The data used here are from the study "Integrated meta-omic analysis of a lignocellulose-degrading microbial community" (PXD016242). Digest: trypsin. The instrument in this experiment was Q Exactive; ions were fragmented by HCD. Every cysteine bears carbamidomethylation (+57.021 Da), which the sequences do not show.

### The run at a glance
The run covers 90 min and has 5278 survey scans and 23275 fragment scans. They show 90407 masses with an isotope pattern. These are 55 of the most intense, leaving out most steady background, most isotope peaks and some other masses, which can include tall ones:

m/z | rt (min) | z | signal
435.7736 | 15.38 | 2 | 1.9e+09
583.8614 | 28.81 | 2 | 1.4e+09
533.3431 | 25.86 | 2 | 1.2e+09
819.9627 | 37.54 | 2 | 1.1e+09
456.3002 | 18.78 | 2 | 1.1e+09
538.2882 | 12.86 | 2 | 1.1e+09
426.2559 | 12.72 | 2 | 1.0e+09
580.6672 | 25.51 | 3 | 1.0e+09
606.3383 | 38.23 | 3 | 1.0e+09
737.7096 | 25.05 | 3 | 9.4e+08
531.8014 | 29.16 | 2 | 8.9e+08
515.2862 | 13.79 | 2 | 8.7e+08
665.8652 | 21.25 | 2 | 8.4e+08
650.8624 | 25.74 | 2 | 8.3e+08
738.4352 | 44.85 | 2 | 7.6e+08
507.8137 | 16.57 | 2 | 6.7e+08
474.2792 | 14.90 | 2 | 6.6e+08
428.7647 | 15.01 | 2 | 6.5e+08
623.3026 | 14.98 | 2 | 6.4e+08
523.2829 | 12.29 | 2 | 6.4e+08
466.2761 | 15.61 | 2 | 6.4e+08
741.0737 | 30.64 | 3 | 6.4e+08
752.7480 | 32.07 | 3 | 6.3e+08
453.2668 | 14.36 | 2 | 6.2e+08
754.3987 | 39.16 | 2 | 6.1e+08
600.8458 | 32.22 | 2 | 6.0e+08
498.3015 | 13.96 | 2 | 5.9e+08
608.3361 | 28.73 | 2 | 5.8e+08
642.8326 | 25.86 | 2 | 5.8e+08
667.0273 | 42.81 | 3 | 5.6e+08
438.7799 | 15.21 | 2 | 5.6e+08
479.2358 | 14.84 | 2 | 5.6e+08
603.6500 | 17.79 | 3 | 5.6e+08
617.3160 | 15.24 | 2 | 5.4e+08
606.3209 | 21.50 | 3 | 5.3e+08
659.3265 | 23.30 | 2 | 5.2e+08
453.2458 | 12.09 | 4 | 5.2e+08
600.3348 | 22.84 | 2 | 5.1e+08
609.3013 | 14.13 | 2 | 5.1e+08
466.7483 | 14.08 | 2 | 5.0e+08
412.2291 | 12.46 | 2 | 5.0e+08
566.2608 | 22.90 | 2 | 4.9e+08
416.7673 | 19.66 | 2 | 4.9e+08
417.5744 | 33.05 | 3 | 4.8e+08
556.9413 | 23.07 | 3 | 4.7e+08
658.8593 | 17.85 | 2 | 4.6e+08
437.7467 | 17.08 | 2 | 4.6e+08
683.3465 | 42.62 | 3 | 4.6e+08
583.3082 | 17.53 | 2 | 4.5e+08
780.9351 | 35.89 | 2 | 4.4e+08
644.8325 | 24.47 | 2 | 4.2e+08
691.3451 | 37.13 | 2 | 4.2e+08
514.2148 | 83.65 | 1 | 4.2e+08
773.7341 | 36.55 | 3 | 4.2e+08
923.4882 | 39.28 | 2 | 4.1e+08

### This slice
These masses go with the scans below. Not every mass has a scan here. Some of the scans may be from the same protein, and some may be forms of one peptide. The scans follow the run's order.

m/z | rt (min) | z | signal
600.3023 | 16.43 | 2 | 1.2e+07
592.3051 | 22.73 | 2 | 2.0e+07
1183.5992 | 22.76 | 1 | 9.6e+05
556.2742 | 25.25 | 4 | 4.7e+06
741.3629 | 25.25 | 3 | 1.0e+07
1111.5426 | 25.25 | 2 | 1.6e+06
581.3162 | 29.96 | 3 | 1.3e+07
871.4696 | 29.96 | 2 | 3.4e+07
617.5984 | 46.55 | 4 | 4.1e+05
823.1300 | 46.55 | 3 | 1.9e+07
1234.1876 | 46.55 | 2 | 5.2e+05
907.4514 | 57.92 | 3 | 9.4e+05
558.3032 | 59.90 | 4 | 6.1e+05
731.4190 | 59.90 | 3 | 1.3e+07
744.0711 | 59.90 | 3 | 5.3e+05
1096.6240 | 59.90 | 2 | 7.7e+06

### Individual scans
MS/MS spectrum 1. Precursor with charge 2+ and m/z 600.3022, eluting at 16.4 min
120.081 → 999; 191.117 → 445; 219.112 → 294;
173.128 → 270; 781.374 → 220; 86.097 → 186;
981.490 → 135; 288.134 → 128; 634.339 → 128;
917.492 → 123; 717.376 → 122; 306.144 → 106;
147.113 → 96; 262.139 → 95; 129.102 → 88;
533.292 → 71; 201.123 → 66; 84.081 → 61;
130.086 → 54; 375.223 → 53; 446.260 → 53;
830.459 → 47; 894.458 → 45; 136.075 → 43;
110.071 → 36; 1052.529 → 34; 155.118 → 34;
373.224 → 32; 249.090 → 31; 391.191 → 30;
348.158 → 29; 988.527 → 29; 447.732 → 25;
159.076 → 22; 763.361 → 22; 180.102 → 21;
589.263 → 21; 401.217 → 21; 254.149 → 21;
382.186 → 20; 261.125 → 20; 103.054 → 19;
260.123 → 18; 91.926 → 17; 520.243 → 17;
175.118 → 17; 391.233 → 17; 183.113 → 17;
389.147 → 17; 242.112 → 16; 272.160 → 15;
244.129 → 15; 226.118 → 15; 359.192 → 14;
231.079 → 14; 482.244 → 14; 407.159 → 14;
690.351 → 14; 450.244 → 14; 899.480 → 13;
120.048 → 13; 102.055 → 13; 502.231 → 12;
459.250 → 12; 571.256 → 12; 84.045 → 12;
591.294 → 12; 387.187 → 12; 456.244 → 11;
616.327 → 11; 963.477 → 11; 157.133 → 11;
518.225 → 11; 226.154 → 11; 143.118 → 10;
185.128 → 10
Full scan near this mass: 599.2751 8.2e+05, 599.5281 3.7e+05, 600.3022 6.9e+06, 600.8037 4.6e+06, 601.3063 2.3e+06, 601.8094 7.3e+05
Proposed sequence: FASIM[Oxidation]TSALDK - almost certain, 99%
Assignments: 84.081 imm K-NH3, 86.097 imm L/I, 120.081 imm F, 129.102 y1-H2O, 130.086 y1-NH3, 147.113 y1, 157.133 internal AL-CO, 159.076 internal AS, 173.128 internal SI-CO, 183.113 internal SI-H2O, 185.128 internal AL, 191.117 a2, 201.123 internal SI, 219.112 b2, 231.079 internal M[Oxidation]T-H2O, 242.112 internal TSA-H2O, 244.129 y2-H2O, 249.090 internal M[Oxidation]T, 254.149 internal ASI-H2O, 260.123 internal TSA, 261.125 internal IM[Oxidation], 262.139 y2, 272.160 internal ASI, 288.134 b3-H2O, 306.144 b3, 348.158 internal SIM[Oxidation], 359.192 y7-CH4SO++, 375.223 y3, 382.186 y7-H2O++, 387.187 internal SALD, 391.191 y7++, 401.217 b4-H2O, 407.159 internal M[Oxidation]TSA, 446.260 y4, 447.732 y8++, 482.244 y9-H2O++, 533.292 y5, 591.294 precursor-H2O++, 616.327 y6-H2O, 634.339 y6, 717.376 y7-CH4SO, 763.361 y7-H2O, 781.374 y7, 830.459 y8-CH4SO, 894.458 y8, 917.492 y9-CH4SO, 963.477 y9-H2O, 981.490 y9, 988.527 y10-CH4SO, 1052.529 y10

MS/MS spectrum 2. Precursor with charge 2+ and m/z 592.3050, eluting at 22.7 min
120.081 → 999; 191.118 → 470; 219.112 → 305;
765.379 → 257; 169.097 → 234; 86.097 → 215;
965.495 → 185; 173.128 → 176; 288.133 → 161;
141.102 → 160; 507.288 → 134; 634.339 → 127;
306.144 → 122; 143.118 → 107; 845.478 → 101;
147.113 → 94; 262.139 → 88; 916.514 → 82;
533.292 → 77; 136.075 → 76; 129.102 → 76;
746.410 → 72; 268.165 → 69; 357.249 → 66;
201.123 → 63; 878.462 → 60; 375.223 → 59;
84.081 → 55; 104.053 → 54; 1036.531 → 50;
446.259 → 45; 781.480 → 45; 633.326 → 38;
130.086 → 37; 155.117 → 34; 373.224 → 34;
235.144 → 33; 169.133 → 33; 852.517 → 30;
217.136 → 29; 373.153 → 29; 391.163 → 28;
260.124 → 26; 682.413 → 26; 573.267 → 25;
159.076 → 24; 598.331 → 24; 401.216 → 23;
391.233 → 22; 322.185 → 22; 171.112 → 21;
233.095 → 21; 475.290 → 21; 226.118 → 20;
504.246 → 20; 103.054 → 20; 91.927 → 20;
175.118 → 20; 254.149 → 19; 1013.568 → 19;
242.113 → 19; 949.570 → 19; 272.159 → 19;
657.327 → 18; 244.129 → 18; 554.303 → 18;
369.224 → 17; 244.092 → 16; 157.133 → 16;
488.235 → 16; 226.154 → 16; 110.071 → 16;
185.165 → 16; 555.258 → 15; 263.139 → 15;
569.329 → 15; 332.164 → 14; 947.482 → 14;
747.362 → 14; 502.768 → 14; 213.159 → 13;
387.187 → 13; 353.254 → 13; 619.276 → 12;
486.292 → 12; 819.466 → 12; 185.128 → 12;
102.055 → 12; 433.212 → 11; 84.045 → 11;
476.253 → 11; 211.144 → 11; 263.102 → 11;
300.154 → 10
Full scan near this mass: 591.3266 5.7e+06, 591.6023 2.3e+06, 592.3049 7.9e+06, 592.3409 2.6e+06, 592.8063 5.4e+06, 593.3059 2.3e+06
Relative to scan 1, the neutral mass is about 15.99 Da lighter. Shared peaks include scan 1's b2, b3, y1, y2, y3, y4, y5 and y6. Shifted by that mass: scan 1's y7 to 765.379, y8 to 878.462, y9 to 965.495, y10 to 1036.531.
Proposed sequence: FASIMTSALDK - almost certain, 99%
Assignments: 84.081 imm K-NH3, 86.097 imm L/I, 104.053 imm M, 120.081 imm F, 129.102 y1-H2O, 130.086 y1-NH3, 147.113 y1, 157.133 internal AL-CO, 159.076 internal AS, 173.128 internal SI-CO, 185.128 internal AL, 191.118 a2, 201.123 internal SI, 219.112 b2, 233.095 internal MT, 242.113 internal TSA-H2O, 244.129 y2-H2O, 254.149 internal ASI-H2O, 260.124 internal TSA, 262.139 y2, 272.159 internal ASI, 288.133 b3-H2O, 300.154 internal ALD, 306.144 b3, 332.164 internal SIM, 375.223 y3, 387.187 internal SALD, 391.163 internal MTSA, 401.216 b4-H2O, 433.212 internal SIMT, 446.259 y4, 533.292 y5, 634.339 y6, 747.362 y7-H2O, 765.379 y7, 878.462 y8, 947.482 y9-H2O, 965.495 y9, 1036.531 y10

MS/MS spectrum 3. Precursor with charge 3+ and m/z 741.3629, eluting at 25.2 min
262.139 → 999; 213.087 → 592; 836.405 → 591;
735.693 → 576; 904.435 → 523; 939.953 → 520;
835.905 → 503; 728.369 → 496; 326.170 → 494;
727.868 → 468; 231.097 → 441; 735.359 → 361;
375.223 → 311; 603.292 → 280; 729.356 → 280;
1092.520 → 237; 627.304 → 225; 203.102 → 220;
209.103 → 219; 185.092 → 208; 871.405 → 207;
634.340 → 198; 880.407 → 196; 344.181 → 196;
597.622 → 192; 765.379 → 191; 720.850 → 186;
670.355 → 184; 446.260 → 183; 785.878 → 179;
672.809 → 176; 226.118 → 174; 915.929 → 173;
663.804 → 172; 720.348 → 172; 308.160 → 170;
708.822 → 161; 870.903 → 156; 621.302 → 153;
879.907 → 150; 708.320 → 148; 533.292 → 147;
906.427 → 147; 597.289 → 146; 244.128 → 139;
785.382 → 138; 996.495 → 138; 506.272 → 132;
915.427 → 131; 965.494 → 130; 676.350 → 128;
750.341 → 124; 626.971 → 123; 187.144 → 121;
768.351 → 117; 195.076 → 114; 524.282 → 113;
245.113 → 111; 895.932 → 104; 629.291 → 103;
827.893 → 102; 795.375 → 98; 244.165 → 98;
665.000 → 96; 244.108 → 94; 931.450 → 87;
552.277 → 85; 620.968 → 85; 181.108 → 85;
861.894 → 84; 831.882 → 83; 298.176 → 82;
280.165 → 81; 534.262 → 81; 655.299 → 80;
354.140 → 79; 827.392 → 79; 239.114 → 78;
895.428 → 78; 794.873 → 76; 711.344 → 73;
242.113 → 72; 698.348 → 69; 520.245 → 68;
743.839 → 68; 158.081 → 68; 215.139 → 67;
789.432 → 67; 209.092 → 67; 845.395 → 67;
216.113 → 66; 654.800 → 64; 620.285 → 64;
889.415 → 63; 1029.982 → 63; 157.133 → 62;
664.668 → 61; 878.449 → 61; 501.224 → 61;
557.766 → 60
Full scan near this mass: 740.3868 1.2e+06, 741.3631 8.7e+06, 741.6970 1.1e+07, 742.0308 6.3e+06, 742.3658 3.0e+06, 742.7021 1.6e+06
Relative to scan 2, the neutral mass is about 1038.47 Da heavier. The peaks in common include scan 2's y2, y3, y4, y5, y6, y7 and y9.
Proposed sequence: ETIAHTDDRFASIMTSALDK - almost certain, 99%
Assignments: 181.108 internal AH-CO, 187.144 internal TI-CO, 203.102 a2, 209.103 internal AH, 213.087 b2-H2O, 215.139 internal TI, 231.097 b2, 239.114 internal HT, 244.128 y2-H2O, 245.113 y2-NH3, 262.139 y2, 326.170 b3-H2O, 344.181 b3, 354.140 internal HTD, 375.223 y3, 446.260 y4, 520.245 b9++, 524.282 a5, 533.292 y5, 534.262 b5-H2O, 552.277 b5, 620.285 b11-H2O++, 626.971 y17+++, 627.304 y17+++ isotope, 629.291 b11++, 634.340 y6, 663.804 b12-H2O++, 664.668 y18+++, 665.000 y18+++ isotope, 670.355 y12++, 672.809 b12++, 698.348 y19+++, 720.348 b13-H2O++, 720.850 b13-H2O++ isotope, 727.868 y13++, 728.369 y13++ isotope, 729.356 b13++, 735.359 precursor-H2O+++, 735.693 precursor-NH3+++, 750.341 b7-H2O, 765.379 y7, 768.351 b7, 785.382 y14++, 785.878 y14++ isotope, 794.873 b14++, 795.375 b14++ isotope, 827.392 y15-NH3++, 827.893 y15-NH3++ isotope, 835.905 y15++, 836.405 y15++ isotope, 845.395 b15++, 879.907 b16-H2O++, 880.407 b16-NH3++, 895.428 y16-H2O++, 895.932 y16-H2O++ isotope, 904.435 y16++, 915.427 b17-H2O++, 915.929 b17-H2O++ isotope, 939.953 y17++, 965.494 y9, 996.495 y18++, 1029.982 b19-NH3++

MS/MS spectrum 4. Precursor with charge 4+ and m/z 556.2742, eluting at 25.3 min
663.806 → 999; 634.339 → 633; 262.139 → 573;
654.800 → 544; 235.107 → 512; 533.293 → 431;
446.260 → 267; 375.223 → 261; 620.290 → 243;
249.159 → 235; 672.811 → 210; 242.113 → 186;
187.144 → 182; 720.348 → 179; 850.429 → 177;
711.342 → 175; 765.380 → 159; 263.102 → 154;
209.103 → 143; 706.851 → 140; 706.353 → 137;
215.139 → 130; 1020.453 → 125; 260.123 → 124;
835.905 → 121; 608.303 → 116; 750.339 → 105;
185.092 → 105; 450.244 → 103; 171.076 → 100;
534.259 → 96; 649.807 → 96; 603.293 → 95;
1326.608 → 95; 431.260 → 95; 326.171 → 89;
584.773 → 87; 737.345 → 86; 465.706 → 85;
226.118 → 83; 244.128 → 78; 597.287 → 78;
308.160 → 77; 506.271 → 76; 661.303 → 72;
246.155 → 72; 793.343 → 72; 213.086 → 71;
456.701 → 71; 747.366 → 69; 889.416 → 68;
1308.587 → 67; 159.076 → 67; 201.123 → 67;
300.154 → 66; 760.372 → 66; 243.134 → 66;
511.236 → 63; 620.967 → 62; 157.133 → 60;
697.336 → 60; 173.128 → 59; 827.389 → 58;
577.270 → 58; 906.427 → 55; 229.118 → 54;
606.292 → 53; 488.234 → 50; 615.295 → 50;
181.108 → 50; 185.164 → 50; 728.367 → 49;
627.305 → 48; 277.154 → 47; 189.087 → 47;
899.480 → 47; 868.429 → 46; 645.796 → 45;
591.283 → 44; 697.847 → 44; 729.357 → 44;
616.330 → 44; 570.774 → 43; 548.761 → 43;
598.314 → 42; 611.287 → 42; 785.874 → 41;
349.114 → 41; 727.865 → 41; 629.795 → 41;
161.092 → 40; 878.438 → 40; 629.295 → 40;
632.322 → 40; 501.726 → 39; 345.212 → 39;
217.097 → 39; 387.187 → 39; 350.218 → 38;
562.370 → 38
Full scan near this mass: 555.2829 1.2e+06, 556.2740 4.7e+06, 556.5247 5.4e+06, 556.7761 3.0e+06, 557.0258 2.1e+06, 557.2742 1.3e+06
The same neutral mass as scan 3, in a different charge state and at about the same time. Shared peaks include scan 3's y2, y3, y4, y5, y6, y7, y13++ and y15++.
Proposed sequence: ETIAHTDDRFASIMTSALDK - almost certain, 99%
Assignments: 159.076 internal AS, 161.092 internal TS-CO, 171.076 internal TS-H2O, 173.128 internal SI-CO, 181.108 internal AH-CO, 187.144 internal TI-CO, 189.087 internal TS, 201.123 internal SI, 209.103 internal AH, 213.086 b2-H2O, 215.139 internal TI, 229.118 internal LD, 242.113 internal TSA-H2O, 244.128 y2-H2O, 260.123 internal TSA, 262.139 y2, 300.154 internal ALD, 326.171 b3-H2O, 375.223 y3, 387.187 internal SALD, 446.260 y4, 511.236 b9-H2O++, 533.293 y5, 584.773 b10-H2O++, 603.293 y16+++, 616.330 y6-H2O, 620.290 b11-H2O++, 629.295 b11++, 629.795 b11++ isotope, 634.339 y6, 663.806 b12-H2O++, 672.811 b12++, 720.348 b13-H2O++, 727.865 y13++, 728.367 y13++ isotope, 729.357 b13++, 747.366 y7-H2O, 750.339 b7-H2O, 765.380 y7, 785.874 b14-H2O++, 827.389 y15-NH3++, 835.905 y15++, 1326.608 b12-H2O

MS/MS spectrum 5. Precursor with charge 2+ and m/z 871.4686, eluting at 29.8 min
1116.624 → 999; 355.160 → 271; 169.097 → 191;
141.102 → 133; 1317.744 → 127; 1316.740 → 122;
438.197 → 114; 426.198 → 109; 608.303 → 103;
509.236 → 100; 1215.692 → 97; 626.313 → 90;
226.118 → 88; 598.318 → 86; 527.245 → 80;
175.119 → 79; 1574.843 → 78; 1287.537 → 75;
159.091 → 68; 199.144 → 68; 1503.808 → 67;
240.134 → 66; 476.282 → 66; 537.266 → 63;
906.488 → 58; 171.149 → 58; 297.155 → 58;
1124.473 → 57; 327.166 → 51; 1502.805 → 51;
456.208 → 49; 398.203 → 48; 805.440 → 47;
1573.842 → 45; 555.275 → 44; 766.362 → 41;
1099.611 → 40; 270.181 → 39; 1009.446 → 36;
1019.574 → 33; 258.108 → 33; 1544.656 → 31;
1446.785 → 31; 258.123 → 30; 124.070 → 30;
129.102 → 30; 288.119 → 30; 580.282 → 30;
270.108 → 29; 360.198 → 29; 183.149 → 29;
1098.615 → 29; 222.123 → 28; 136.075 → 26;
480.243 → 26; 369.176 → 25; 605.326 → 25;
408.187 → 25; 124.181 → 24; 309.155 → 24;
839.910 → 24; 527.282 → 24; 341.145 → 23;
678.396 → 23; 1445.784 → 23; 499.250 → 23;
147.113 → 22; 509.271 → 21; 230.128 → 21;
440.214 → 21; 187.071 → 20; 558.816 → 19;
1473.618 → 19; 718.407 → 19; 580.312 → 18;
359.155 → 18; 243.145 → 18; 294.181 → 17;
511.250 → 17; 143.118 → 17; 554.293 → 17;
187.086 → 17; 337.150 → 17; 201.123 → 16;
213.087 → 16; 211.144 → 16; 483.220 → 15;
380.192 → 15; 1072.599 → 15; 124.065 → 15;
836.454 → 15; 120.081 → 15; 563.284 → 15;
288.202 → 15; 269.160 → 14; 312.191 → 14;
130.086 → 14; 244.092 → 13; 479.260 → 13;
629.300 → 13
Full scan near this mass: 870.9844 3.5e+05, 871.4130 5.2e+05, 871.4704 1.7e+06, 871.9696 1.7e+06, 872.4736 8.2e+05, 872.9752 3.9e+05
Proposed sequence: APAGETVPLTSIESTLR - almost certain, 99%
Assignments: 141.102 a2, 169.097 b2, 175.119 y1, 183.149 internal PL-CO, 187.071 internal GE, 201.123 internal TV, 211.144 internal PL, 222.123 b3-H2O, 226.118 internal PAG, 240.134 b3, 258.108 internal AGE, 269.160 a4, 270.108 internal GET-H2O, 288.119 internal GET, 288.202 y2, 294.181 internal PLT-H2O, 297.155 b4, 312.191 internal PLT, 355.160 internal PAGE, 359.155 internal AGET, 398.203 a5, 408.187 b5-H2O, 426.198 b5, 456.208 internal PAGET, 476.282 y4, 499.250 a6, 509.236 b6-H2O, 527.245 b6, 555.275 internal PAGETV, 558.816 y10++, 598.318 a7, 605.326 y5, 608.303 b7-H2O, 626.313 b7, 718.407 y6, 805.440 y7, 836.454 b9, 906.488 y8, 1019.574 y9, 1098.615 y10-H2O, 1116.624 y10, 1215.692 y11, 1316.740 y12, 1317.744 y12 isotope, 1445.784 y13, 1446.785 y13 isotope, 1502.805 y14, 1503.808 y14 isotope, 1573.842 y15, 1574.843 y15 isotope

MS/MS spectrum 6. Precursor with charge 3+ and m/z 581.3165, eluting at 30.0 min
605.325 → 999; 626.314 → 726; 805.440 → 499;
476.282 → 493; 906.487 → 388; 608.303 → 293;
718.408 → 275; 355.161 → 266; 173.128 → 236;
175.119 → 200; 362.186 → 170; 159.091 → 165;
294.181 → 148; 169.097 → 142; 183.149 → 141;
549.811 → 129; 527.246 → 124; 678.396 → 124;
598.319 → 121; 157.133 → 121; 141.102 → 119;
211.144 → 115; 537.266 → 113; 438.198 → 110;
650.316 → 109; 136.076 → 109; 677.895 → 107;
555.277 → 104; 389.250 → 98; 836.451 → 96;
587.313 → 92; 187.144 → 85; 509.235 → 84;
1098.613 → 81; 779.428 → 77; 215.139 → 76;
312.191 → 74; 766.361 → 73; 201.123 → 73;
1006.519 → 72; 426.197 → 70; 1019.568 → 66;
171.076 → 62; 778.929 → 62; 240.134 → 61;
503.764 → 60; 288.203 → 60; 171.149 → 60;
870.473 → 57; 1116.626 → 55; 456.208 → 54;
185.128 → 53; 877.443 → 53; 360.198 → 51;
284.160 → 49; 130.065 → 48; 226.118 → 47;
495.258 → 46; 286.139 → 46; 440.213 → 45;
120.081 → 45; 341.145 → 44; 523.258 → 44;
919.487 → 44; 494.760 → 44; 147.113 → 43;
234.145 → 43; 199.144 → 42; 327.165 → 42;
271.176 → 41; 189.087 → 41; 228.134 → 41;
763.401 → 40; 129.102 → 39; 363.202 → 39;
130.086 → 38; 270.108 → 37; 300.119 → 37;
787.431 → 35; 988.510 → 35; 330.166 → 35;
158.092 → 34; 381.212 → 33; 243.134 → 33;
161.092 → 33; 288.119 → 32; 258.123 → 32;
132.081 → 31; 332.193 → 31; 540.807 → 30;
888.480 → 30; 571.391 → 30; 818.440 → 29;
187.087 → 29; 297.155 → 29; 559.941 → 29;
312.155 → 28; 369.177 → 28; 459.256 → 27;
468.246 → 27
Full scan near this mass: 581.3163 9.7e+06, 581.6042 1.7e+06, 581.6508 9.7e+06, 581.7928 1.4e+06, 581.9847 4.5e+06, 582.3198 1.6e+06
The same neutral mass as scan 5, in a different charge state and at about the same time. The peaks in common include that scan's y2, y4, y5, y6, y7, y8, y9 and y10.
Proposed sequence: APAGETVPLTSIESTLR - almost certain, 99%
Assignments: 141.102 a2, 158.092 y1-NH3, 161.092 internal TS-CO, 169.097 b2, 171.076 internal TS-H2O, 173.128 internal TV-CO, 175.119 y1, 183.149 internal PL-CO, 187.144 internal LT-CO, 189.087 internal TS, 201.123 internal TV, 211.144 internal PL, 215.139 internal LT, 226.118 internal PAG, 240.134 b3, 243.134 internal IE, 270.108 internal GET-H2O, 271.176 y2-NH3, 288.119 internal GET, 288.203 y2, 294.181 internal PLT-H2O, 297.155 b4, 312.155 internal ETV-H2O, 312.191 internal PLT, 330.166 internal ETV, 355.161 internal PAGE, 389.250 y3, 426.197 b5, 456.208 internal PAGET, 459.256 y4-NH3, 476.282 y4, 509.235 b6-H2O, 527.246 b6, 549.811 y10-H2O++, 555.277 internal PAGETV, 587.313 y5-H2O, 598.319 a7, 605.325 y5, 608.303 b7-H2O, 626.314 b7, 718.408 y6, 787.431 y15++, 805.440 y7, 818.440 b9-H2O, 836.451 b9, 888.480 y8-H2O, 906.487 y8, 919.487 b10-H2O, 1006.519 b11-H2O, 1019.568 y9, 1098.613 y10-H2O, 1116.626 y10

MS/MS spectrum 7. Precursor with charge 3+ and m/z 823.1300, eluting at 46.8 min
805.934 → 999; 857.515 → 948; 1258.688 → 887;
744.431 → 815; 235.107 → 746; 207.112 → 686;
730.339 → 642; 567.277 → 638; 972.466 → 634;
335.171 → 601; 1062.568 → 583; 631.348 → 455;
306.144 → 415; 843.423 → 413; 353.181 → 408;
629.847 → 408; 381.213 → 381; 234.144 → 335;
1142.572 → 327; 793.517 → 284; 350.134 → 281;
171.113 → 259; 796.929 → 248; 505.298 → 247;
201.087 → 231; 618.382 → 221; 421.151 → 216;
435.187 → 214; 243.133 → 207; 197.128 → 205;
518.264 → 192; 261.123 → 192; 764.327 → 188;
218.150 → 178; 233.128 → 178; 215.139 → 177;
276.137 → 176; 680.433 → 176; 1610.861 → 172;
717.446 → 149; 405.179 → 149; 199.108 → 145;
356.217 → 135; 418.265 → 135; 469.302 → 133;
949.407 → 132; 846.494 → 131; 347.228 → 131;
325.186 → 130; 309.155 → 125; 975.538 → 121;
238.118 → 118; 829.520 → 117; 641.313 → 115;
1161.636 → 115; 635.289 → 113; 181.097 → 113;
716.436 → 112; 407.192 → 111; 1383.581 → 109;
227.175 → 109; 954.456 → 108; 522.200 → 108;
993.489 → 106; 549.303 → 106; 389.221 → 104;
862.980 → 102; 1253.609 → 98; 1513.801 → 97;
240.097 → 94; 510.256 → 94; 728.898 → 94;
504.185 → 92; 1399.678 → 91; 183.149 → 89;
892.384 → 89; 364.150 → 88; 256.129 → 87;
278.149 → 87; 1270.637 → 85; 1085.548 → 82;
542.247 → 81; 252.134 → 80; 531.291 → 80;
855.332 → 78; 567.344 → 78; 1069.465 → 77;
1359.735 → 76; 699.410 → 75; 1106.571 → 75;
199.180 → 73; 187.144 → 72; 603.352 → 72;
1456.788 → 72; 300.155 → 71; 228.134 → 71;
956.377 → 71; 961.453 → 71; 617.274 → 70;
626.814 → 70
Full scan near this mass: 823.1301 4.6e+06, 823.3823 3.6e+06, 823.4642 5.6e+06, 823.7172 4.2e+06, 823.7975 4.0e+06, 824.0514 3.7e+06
Proposed sequence: M[Oxidation]KELLLIPGPTPVSEEVLSALSK - almost certain, 99%
Assignments: 234.144 y2, 238.118 internal GPT-H2O, 252.134 internal PGP, 256.129 internal GPT, 276.137 b2, 347.228 y3, 353.181 internal PGPT, 356.217 internal ELL, 405.179 b3, 418.265 y4, 469.302 internal ELLL, 505.298 y5, 518.264 b4, 542.247 internal PVSEE, 549.303 internal PGPTPV, 603.352 a5, 618.382 y6, 629.847 y12++, 631.348 b5, 641.313 internal PVSEEV, 680.433 b6-CH4SO, 716.436 a6, 717.446 y7, 728.898 y14++, 744.431 b6, 793.517 b7-CH4SO, 796.929 y16-H2O++, 805.934 y16++, 829.520 a7, 846.494 y8, 857.515 b7, 975.538 y9, 1062.568 y10, 1161.636 y11, 1258.688 y12, 1359.735 y13, 1456.788 y14, 1513.801 y15, 1610.861 y16

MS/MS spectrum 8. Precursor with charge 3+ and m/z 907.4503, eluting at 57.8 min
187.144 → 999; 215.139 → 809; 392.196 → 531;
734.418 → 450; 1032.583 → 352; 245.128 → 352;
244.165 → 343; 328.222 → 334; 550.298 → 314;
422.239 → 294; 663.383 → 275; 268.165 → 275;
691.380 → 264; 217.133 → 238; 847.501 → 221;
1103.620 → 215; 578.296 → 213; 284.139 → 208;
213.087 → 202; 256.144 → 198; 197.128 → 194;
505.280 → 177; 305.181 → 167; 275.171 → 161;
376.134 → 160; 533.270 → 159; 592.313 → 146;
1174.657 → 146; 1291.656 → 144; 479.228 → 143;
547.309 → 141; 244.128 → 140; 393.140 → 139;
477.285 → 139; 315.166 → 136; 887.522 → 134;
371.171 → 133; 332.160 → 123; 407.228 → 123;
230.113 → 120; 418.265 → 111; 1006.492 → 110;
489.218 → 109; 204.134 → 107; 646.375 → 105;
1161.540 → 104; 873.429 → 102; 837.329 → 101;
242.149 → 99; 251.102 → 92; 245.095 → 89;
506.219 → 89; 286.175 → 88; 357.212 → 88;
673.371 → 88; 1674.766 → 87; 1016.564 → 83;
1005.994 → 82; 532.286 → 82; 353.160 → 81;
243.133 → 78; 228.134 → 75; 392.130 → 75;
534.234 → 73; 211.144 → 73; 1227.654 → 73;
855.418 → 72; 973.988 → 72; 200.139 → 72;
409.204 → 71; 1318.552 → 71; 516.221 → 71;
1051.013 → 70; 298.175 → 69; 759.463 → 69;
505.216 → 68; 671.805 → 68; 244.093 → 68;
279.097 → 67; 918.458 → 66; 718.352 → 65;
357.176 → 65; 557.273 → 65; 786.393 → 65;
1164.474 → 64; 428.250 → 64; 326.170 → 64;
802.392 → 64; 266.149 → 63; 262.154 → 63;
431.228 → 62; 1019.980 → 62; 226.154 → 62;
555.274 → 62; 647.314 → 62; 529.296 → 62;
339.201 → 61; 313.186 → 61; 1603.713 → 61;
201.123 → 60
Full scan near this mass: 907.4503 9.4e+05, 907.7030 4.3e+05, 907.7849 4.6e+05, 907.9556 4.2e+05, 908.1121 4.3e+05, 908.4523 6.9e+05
Proposed sequence: no reliable match

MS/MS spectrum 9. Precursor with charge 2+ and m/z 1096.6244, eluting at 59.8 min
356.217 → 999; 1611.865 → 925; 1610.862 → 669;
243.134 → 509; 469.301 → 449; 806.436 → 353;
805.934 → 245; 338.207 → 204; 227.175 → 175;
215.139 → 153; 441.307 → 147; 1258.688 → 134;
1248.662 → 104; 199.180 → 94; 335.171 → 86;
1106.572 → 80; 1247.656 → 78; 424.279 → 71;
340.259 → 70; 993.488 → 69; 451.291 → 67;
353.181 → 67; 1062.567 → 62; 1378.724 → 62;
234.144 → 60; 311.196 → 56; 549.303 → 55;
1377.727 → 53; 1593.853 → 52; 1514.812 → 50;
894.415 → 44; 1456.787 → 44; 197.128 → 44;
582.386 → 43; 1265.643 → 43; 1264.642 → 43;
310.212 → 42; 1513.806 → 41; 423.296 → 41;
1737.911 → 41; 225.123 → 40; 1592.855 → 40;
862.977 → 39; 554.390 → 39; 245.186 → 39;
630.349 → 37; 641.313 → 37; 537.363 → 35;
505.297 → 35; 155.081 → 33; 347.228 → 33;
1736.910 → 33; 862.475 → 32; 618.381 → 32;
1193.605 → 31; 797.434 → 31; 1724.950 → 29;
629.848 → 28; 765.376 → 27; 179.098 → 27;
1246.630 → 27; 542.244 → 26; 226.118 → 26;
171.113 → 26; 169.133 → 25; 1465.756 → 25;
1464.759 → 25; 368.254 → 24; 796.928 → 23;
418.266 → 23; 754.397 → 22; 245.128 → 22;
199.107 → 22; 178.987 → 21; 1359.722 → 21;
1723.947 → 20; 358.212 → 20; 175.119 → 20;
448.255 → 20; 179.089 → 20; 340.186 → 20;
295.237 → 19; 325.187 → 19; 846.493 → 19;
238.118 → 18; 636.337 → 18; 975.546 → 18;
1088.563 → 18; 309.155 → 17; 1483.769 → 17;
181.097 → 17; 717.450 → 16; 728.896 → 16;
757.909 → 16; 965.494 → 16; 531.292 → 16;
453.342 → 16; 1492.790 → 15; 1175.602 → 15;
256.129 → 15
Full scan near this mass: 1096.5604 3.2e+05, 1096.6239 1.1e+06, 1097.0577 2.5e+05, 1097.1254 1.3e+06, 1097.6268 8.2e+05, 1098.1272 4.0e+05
Compared with scan 7, this peptide measures about 275.13 Da lighter. The peaks in common include scan 7's y10, y12, y12++, y14, y14++, y15, y16 and y16++. Shifted by that mass: that scan's b4 to 243.134 (b2 here), b5 to 356.217 (b3 here), b6 to 469.301 (b4 here), b7 to 582.386 (b5 here).
Proposed sequence: ELLLIPGPTPVSEEVLSALSK - almost certain, 99%
Assignments: 155.081 internal PG, 169.133 internal PV-CO, 171.113 internal PT-CO, 181.097 internal PT-H2O, 197.128 internal PV, 199.107 internal PT, 199.180 internal LL-CO, 215.139 a2, 225.123 b2-H2O, 227.175 internal LL, 234.144 y2, 238.118 internal GPT-H2O, 243.134 b2, 256.129 internal GPT, 338.207 b3-H2O, 340.259 internal LLL, 347.228 y3, 353.181 internal PGPT, 356.217 b3, 418.266 y4, 441.307 a4, 451.291 b4-H2O, 453.342 internal LLLI, 469.301 b4, 505.297 y5, 542.244 internal PVSEE, 549.303 internal PGPTPV, 554.390 a5, 582.386 b5, 618.381 y6, 629.848 y12++, 630.349 y12++ isotope, 641.313 internal PVSEEV, 717.450 y7, 728.896 y14++, 796.928 y16-H2O++, 797.434 y16-H2O++ isotope, 805.934 y16++, 806.436 y16++ isotope, 846.493 y8, 862.475 y17++, 862.977 y17++ isotope, 1062.567 y10, 1258.688 y12, 1456.787 y14, 1513.806 y15, 1514.812 y15 isotope, 1592.855 y16-H2O, 1593.853 y16-H2O isotope, 1610.862 y16, 1611.865 y16 isotope, 1723.947 y17, 1724.950 y17 isotope

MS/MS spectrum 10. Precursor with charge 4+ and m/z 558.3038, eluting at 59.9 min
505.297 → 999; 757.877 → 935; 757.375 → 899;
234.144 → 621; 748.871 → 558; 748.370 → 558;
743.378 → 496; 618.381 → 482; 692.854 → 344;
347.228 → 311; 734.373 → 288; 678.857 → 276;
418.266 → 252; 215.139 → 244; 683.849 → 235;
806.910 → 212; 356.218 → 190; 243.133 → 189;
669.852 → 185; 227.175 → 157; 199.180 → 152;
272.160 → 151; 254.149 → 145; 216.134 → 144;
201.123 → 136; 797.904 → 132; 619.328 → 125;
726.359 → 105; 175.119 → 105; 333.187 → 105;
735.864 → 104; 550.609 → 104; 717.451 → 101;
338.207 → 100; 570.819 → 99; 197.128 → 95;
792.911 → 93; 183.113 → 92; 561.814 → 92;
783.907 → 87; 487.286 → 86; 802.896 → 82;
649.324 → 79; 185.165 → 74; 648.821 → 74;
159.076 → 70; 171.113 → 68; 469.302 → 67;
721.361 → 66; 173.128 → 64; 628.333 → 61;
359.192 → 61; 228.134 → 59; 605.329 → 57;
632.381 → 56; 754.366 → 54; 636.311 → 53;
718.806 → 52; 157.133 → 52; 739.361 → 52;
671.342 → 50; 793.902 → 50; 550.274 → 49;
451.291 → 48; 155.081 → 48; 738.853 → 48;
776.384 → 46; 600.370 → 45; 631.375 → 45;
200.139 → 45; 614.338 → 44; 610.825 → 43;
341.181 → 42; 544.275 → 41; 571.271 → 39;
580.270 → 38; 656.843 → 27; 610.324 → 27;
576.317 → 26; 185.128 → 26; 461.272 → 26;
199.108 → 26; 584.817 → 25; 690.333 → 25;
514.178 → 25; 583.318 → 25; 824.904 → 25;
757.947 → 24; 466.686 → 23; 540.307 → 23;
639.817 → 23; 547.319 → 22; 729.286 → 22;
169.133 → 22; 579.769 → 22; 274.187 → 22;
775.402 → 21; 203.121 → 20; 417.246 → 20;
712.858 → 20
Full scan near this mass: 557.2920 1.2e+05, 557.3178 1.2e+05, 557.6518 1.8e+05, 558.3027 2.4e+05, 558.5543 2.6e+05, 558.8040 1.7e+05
Compared with scan 9, the neutral mass is about 37.95 Da heavier. The peaks in common include scan 9's b3, b4, y2, y3, y4, y5, y6 and y7. Shifted by that mass, divided by the ion's charge: scan 9's y12++ to 648.821, y16++ to 824.904.
Proposed sequence: ELLLIPGPTPVSEEVLSALSK with a calcium ion in place of two protons (+37.947 Da) (unlocalised) - highly likely, 90%
Assignments: 201.123 y4-NH3++, 215.139 a2, 216.134 y2-H2O, 234.144 y2, 243.133 b2, 254.149 internal LSA-H2O, 272.160 internal LSA, 338.207 b3-H2O, 347.228 y3, 356.218 b3, 359.192 internal SALS, 418.266 y4, 451.291 b4-H2O, 469.302 b4, 487.286 y5-H2O, 505.297 y5, 600.370 y6-H2O, 618.381 y6, 639.817 y12-H2O++, 648.821 y12++, 649.324 y12++ isotope, 690.333 y13-H2O++, 717.451 y7, 739.361 y14-NH3++, 776.384 y15++, 824.904 y16++

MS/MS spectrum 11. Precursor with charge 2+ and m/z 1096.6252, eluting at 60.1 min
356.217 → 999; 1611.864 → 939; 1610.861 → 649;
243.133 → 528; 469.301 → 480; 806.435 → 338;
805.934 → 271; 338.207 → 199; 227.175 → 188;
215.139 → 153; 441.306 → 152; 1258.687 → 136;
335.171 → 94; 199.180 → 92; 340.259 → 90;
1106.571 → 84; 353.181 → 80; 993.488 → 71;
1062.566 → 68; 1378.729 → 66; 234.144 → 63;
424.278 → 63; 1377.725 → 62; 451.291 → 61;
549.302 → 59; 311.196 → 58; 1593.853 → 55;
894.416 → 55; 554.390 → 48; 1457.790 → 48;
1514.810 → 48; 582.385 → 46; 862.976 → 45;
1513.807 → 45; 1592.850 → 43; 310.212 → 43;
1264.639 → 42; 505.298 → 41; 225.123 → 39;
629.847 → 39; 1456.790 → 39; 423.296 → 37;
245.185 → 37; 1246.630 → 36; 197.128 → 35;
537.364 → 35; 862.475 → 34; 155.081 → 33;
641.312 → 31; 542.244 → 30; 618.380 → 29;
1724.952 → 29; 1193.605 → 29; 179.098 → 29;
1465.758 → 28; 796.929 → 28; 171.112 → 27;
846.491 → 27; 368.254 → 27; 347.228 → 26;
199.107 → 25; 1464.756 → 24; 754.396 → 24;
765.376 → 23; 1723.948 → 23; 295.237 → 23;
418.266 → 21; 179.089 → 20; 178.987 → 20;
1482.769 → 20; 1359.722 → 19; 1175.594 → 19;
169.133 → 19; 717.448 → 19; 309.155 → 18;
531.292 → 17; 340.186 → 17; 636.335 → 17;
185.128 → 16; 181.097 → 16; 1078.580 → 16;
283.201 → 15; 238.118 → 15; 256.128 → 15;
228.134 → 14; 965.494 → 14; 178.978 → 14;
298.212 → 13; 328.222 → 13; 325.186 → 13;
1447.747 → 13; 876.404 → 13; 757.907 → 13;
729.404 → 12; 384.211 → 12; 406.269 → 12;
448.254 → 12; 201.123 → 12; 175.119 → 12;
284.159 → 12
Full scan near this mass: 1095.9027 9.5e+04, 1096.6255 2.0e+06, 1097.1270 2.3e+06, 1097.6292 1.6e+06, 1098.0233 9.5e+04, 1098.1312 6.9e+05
The same precursor as scan 9 and at about the same time. Recurring here: scan 9's y12, y12++, y14, y15, y16, y16++, y17 and y17++.
Proposed sequence: ELLLIPGPTPVSEEVLSALSK - almost certain, 99%
Assignments: 155.081 internal PG, 169.133 internal PV-CO, 171.112 internal PT-CO, 181.097 internal PT-H2O, 185.128 internal AL, 197.128 internal PV, 199.107 internal PT, 199.180 internal LL-CO, 201.123 internal LS, 215.139 a2, 225.123 b2-H2O, 227.175 internal LL, 234.144 y2, 238.118 internal GPT-H2O, 243.133 b2, 256.128 internal GPT, 284.159 internal PVS, 328.222 a3, 338.207 b3-H2O, 340.259 internal LLL, 347.228 y3, 353.181 internal PGPT, 356.217 b3, 418.266 y4, 441.306 a4, 451.291 b4-H2O, 469.301 b4, 505.298 y5, 542.244 internal PVSEE, 549.302 internal PGPTPV, 554.390 a5, 582.385 b5, 618.380 y6, 629.847 y12++, 641.312 internal PVSEEV, 717.448 y7, 796.929 y16-H2O++, 805.934 y16++, 806.435 y16++ isotope, 846.491 y8, 862.475 y17++, 862.976 y17++ isotope, 1062.566 y10, 1258.687 y12, 1359.722 y13, 1456.790 y14, 1457.790 b14-H2O, 1513.807 y15, 1514.810 y15 isotope, 1592.850 y16-H2O, 1593.853 y16-H2O isotope, 1610.861 y16, 1611.864 y16 isotope, 1723.948 y17, 1724.952 y17 isotope

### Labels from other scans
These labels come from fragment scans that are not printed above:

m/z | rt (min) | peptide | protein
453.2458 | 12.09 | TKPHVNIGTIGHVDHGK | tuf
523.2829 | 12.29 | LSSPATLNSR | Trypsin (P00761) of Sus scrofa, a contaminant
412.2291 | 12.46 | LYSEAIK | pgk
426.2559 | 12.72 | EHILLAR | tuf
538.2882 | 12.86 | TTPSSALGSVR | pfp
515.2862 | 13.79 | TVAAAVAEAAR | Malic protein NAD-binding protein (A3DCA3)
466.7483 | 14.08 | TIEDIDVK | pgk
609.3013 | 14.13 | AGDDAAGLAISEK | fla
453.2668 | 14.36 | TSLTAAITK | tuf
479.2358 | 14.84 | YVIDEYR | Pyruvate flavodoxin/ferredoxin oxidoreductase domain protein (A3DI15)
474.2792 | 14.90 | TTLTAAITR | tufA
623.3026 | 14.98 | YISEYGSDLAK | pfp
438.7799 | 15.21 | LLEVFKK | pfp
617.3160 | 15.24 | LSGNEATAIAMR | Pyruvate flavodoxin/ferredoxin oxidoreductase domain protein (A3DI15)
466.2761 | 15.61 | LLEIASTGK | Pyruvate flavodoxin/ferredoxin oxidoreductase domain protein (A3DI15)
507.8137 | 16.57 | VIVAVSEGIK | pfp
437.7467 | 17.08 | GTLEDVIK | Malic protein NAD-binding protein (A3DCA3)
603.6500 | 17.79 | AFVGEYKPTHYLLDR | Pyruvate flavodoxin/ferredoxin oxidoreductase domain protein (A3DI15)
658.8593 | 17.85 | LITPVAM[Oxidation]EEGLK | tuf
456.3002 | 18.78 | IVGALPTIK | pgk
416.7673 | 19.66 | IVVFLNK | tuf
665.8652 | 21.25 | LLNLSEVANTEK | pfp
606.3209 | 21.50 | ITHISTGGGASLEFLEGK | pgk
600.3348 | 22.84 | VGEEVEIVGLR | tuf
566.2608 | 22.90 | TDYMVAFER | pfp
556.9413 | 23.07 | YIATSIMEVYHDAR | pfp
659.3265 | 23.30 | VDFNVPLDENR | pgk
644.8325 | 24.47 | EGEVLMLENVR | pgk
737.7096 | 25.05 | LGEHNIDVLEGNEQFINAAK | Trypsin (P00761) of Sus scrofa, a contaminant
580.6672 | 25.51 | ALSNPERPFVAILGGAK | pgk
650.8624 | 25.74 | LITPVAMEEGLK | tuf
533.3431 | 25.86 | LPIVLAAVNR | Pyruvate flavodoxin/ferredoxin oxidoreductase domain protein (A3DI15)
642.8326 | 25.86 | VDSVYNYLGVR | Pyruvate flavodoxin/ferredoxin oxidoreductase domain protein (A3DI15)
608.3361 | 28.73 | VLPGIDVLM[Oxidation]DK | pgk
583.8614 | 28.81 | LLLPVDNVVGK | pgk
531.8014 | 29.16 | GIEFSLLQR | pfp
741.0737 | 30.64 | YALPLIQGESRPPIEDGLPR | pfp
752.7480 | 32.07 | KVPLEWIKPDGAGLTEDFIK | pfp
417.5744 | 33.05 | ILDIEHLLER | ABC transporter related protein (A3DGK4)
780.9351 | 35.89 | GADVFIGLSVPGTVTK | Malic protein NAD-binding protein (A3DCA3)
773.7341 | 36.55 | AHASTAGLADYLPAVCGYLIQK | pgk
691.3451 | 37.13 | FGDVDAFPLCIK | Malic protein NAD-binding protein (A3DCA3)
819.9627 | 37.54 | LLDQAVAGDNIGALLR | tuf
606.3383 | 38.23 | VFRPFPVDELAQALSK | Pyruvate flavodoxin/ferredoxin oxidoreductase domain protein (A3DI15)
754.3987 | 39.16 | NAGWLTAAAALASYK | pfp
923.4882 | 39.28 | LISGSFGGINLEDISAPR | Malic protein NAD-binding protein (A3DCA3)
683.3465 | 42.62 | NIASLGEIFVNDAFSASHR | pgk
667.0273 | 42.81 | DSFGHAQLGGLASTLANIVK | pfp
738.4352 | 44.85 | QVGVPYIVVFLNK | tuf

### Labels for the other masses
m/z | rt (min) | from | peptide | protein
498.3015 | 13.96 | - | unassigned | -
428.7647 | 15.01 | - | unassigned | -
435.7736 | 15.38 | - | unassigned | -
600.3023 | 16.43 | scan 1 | FASIM[Oxidation]TSALDK | Alanine--glyoxylate aminotransferase 1 (B5Y5X4)
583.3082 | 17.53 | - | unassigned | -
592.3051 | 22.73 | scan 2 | FASIMTSALDK | Alanine--glyoxylate aminotransferase 1 (B5Y5X4)
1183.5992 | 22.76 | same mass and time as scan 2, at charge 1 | FASIMTSALDK | Alanine--glyoxylate aminotransferase 1 (B5Y5X4)
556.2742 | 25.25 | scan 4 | ETIAHTDDRFASIMTSALDK | Alanine--glyoxylate aminotransferase 1 (B5Y5X4)
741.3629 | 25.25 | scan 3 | ETIAHTDDRFASIMTSALDK | Alanine--glyoxylate aminotransferase 1 (B5Y5X4)
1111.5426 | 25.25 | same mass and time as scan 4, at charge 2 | ETIAHTDDRFASIMTSALDK | Alanine--glyoxylate aminotransferase 1 (B5Y5X4)
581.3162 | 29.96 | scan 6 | APAGETVPLTSIESTLR | Alanine--glyoxylate aminotransferase 1 (B5Y5X4)
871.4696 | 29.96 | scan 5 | APAGETVPLTSIESTLR | Alanine--glyoxylate aminotransferase 1 (B5Y5X4)
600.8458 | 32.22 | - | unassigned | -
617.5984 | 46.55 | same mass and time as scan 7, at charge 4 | M[Oxidation]KELLLIPGPTPVSEEVLSALSK | Alanine--glyoxylate aminotransferase 1 (B5Y5X4)
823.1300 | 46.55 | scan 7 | M[Oxidation]KELLLIPGPTPVSEEVLSALSK | Alanine--glyoxylate aminotransferase 1 (B5Y5X4)
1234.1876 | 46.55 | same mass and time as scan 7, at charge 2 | M[Oxidation]KELLLIPGPTPVSEEVLSALSK | Alanine--glyoxylate aminotransferase 1 (B5Y5X4)
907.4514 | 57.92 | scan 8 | unassigned | -
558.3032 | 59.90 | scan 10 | ELLLIPGPTPVSEEVLSALSK, carrying a calcium ion in place of two protons (+37.947 Da) at an undetermined site | Alanine--glyoxylate aminotransferase 1 (B5Y5X4)
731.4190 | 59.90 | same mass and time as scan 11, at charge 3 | ELLLIPGPTPVSEEVLSALSK | Alanine--glyoxylate aminotransferase 1 (B5Y5X4)
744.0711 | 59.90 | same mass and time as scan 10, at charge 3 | ELLLIPGPTPVSEEVLSALSK with a calcium ion in place of two protons (+37.947 Da); the site is not settled | Alanine--glyoxylate aminotransferase 1 (B5Y5X4)
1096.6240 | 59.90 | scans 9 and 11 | ELLLIPGPTPVSEEVLSALSK | Alanine--glyoxylate aminotransferase 1 (B5Y5X4)
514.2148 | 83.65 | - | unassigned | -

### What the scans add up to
- Scans 1, 2, 3, 4, 5, 6, 7, 9, 10 and 11: 5 peptides of Alanine--glyoxylate aminotransferase 1 (COPRO5265_1352, B5Y5X4, Coprothermobacter proteolyticus). These scans cover residues 1-43 and 108-124 of its 376 residues.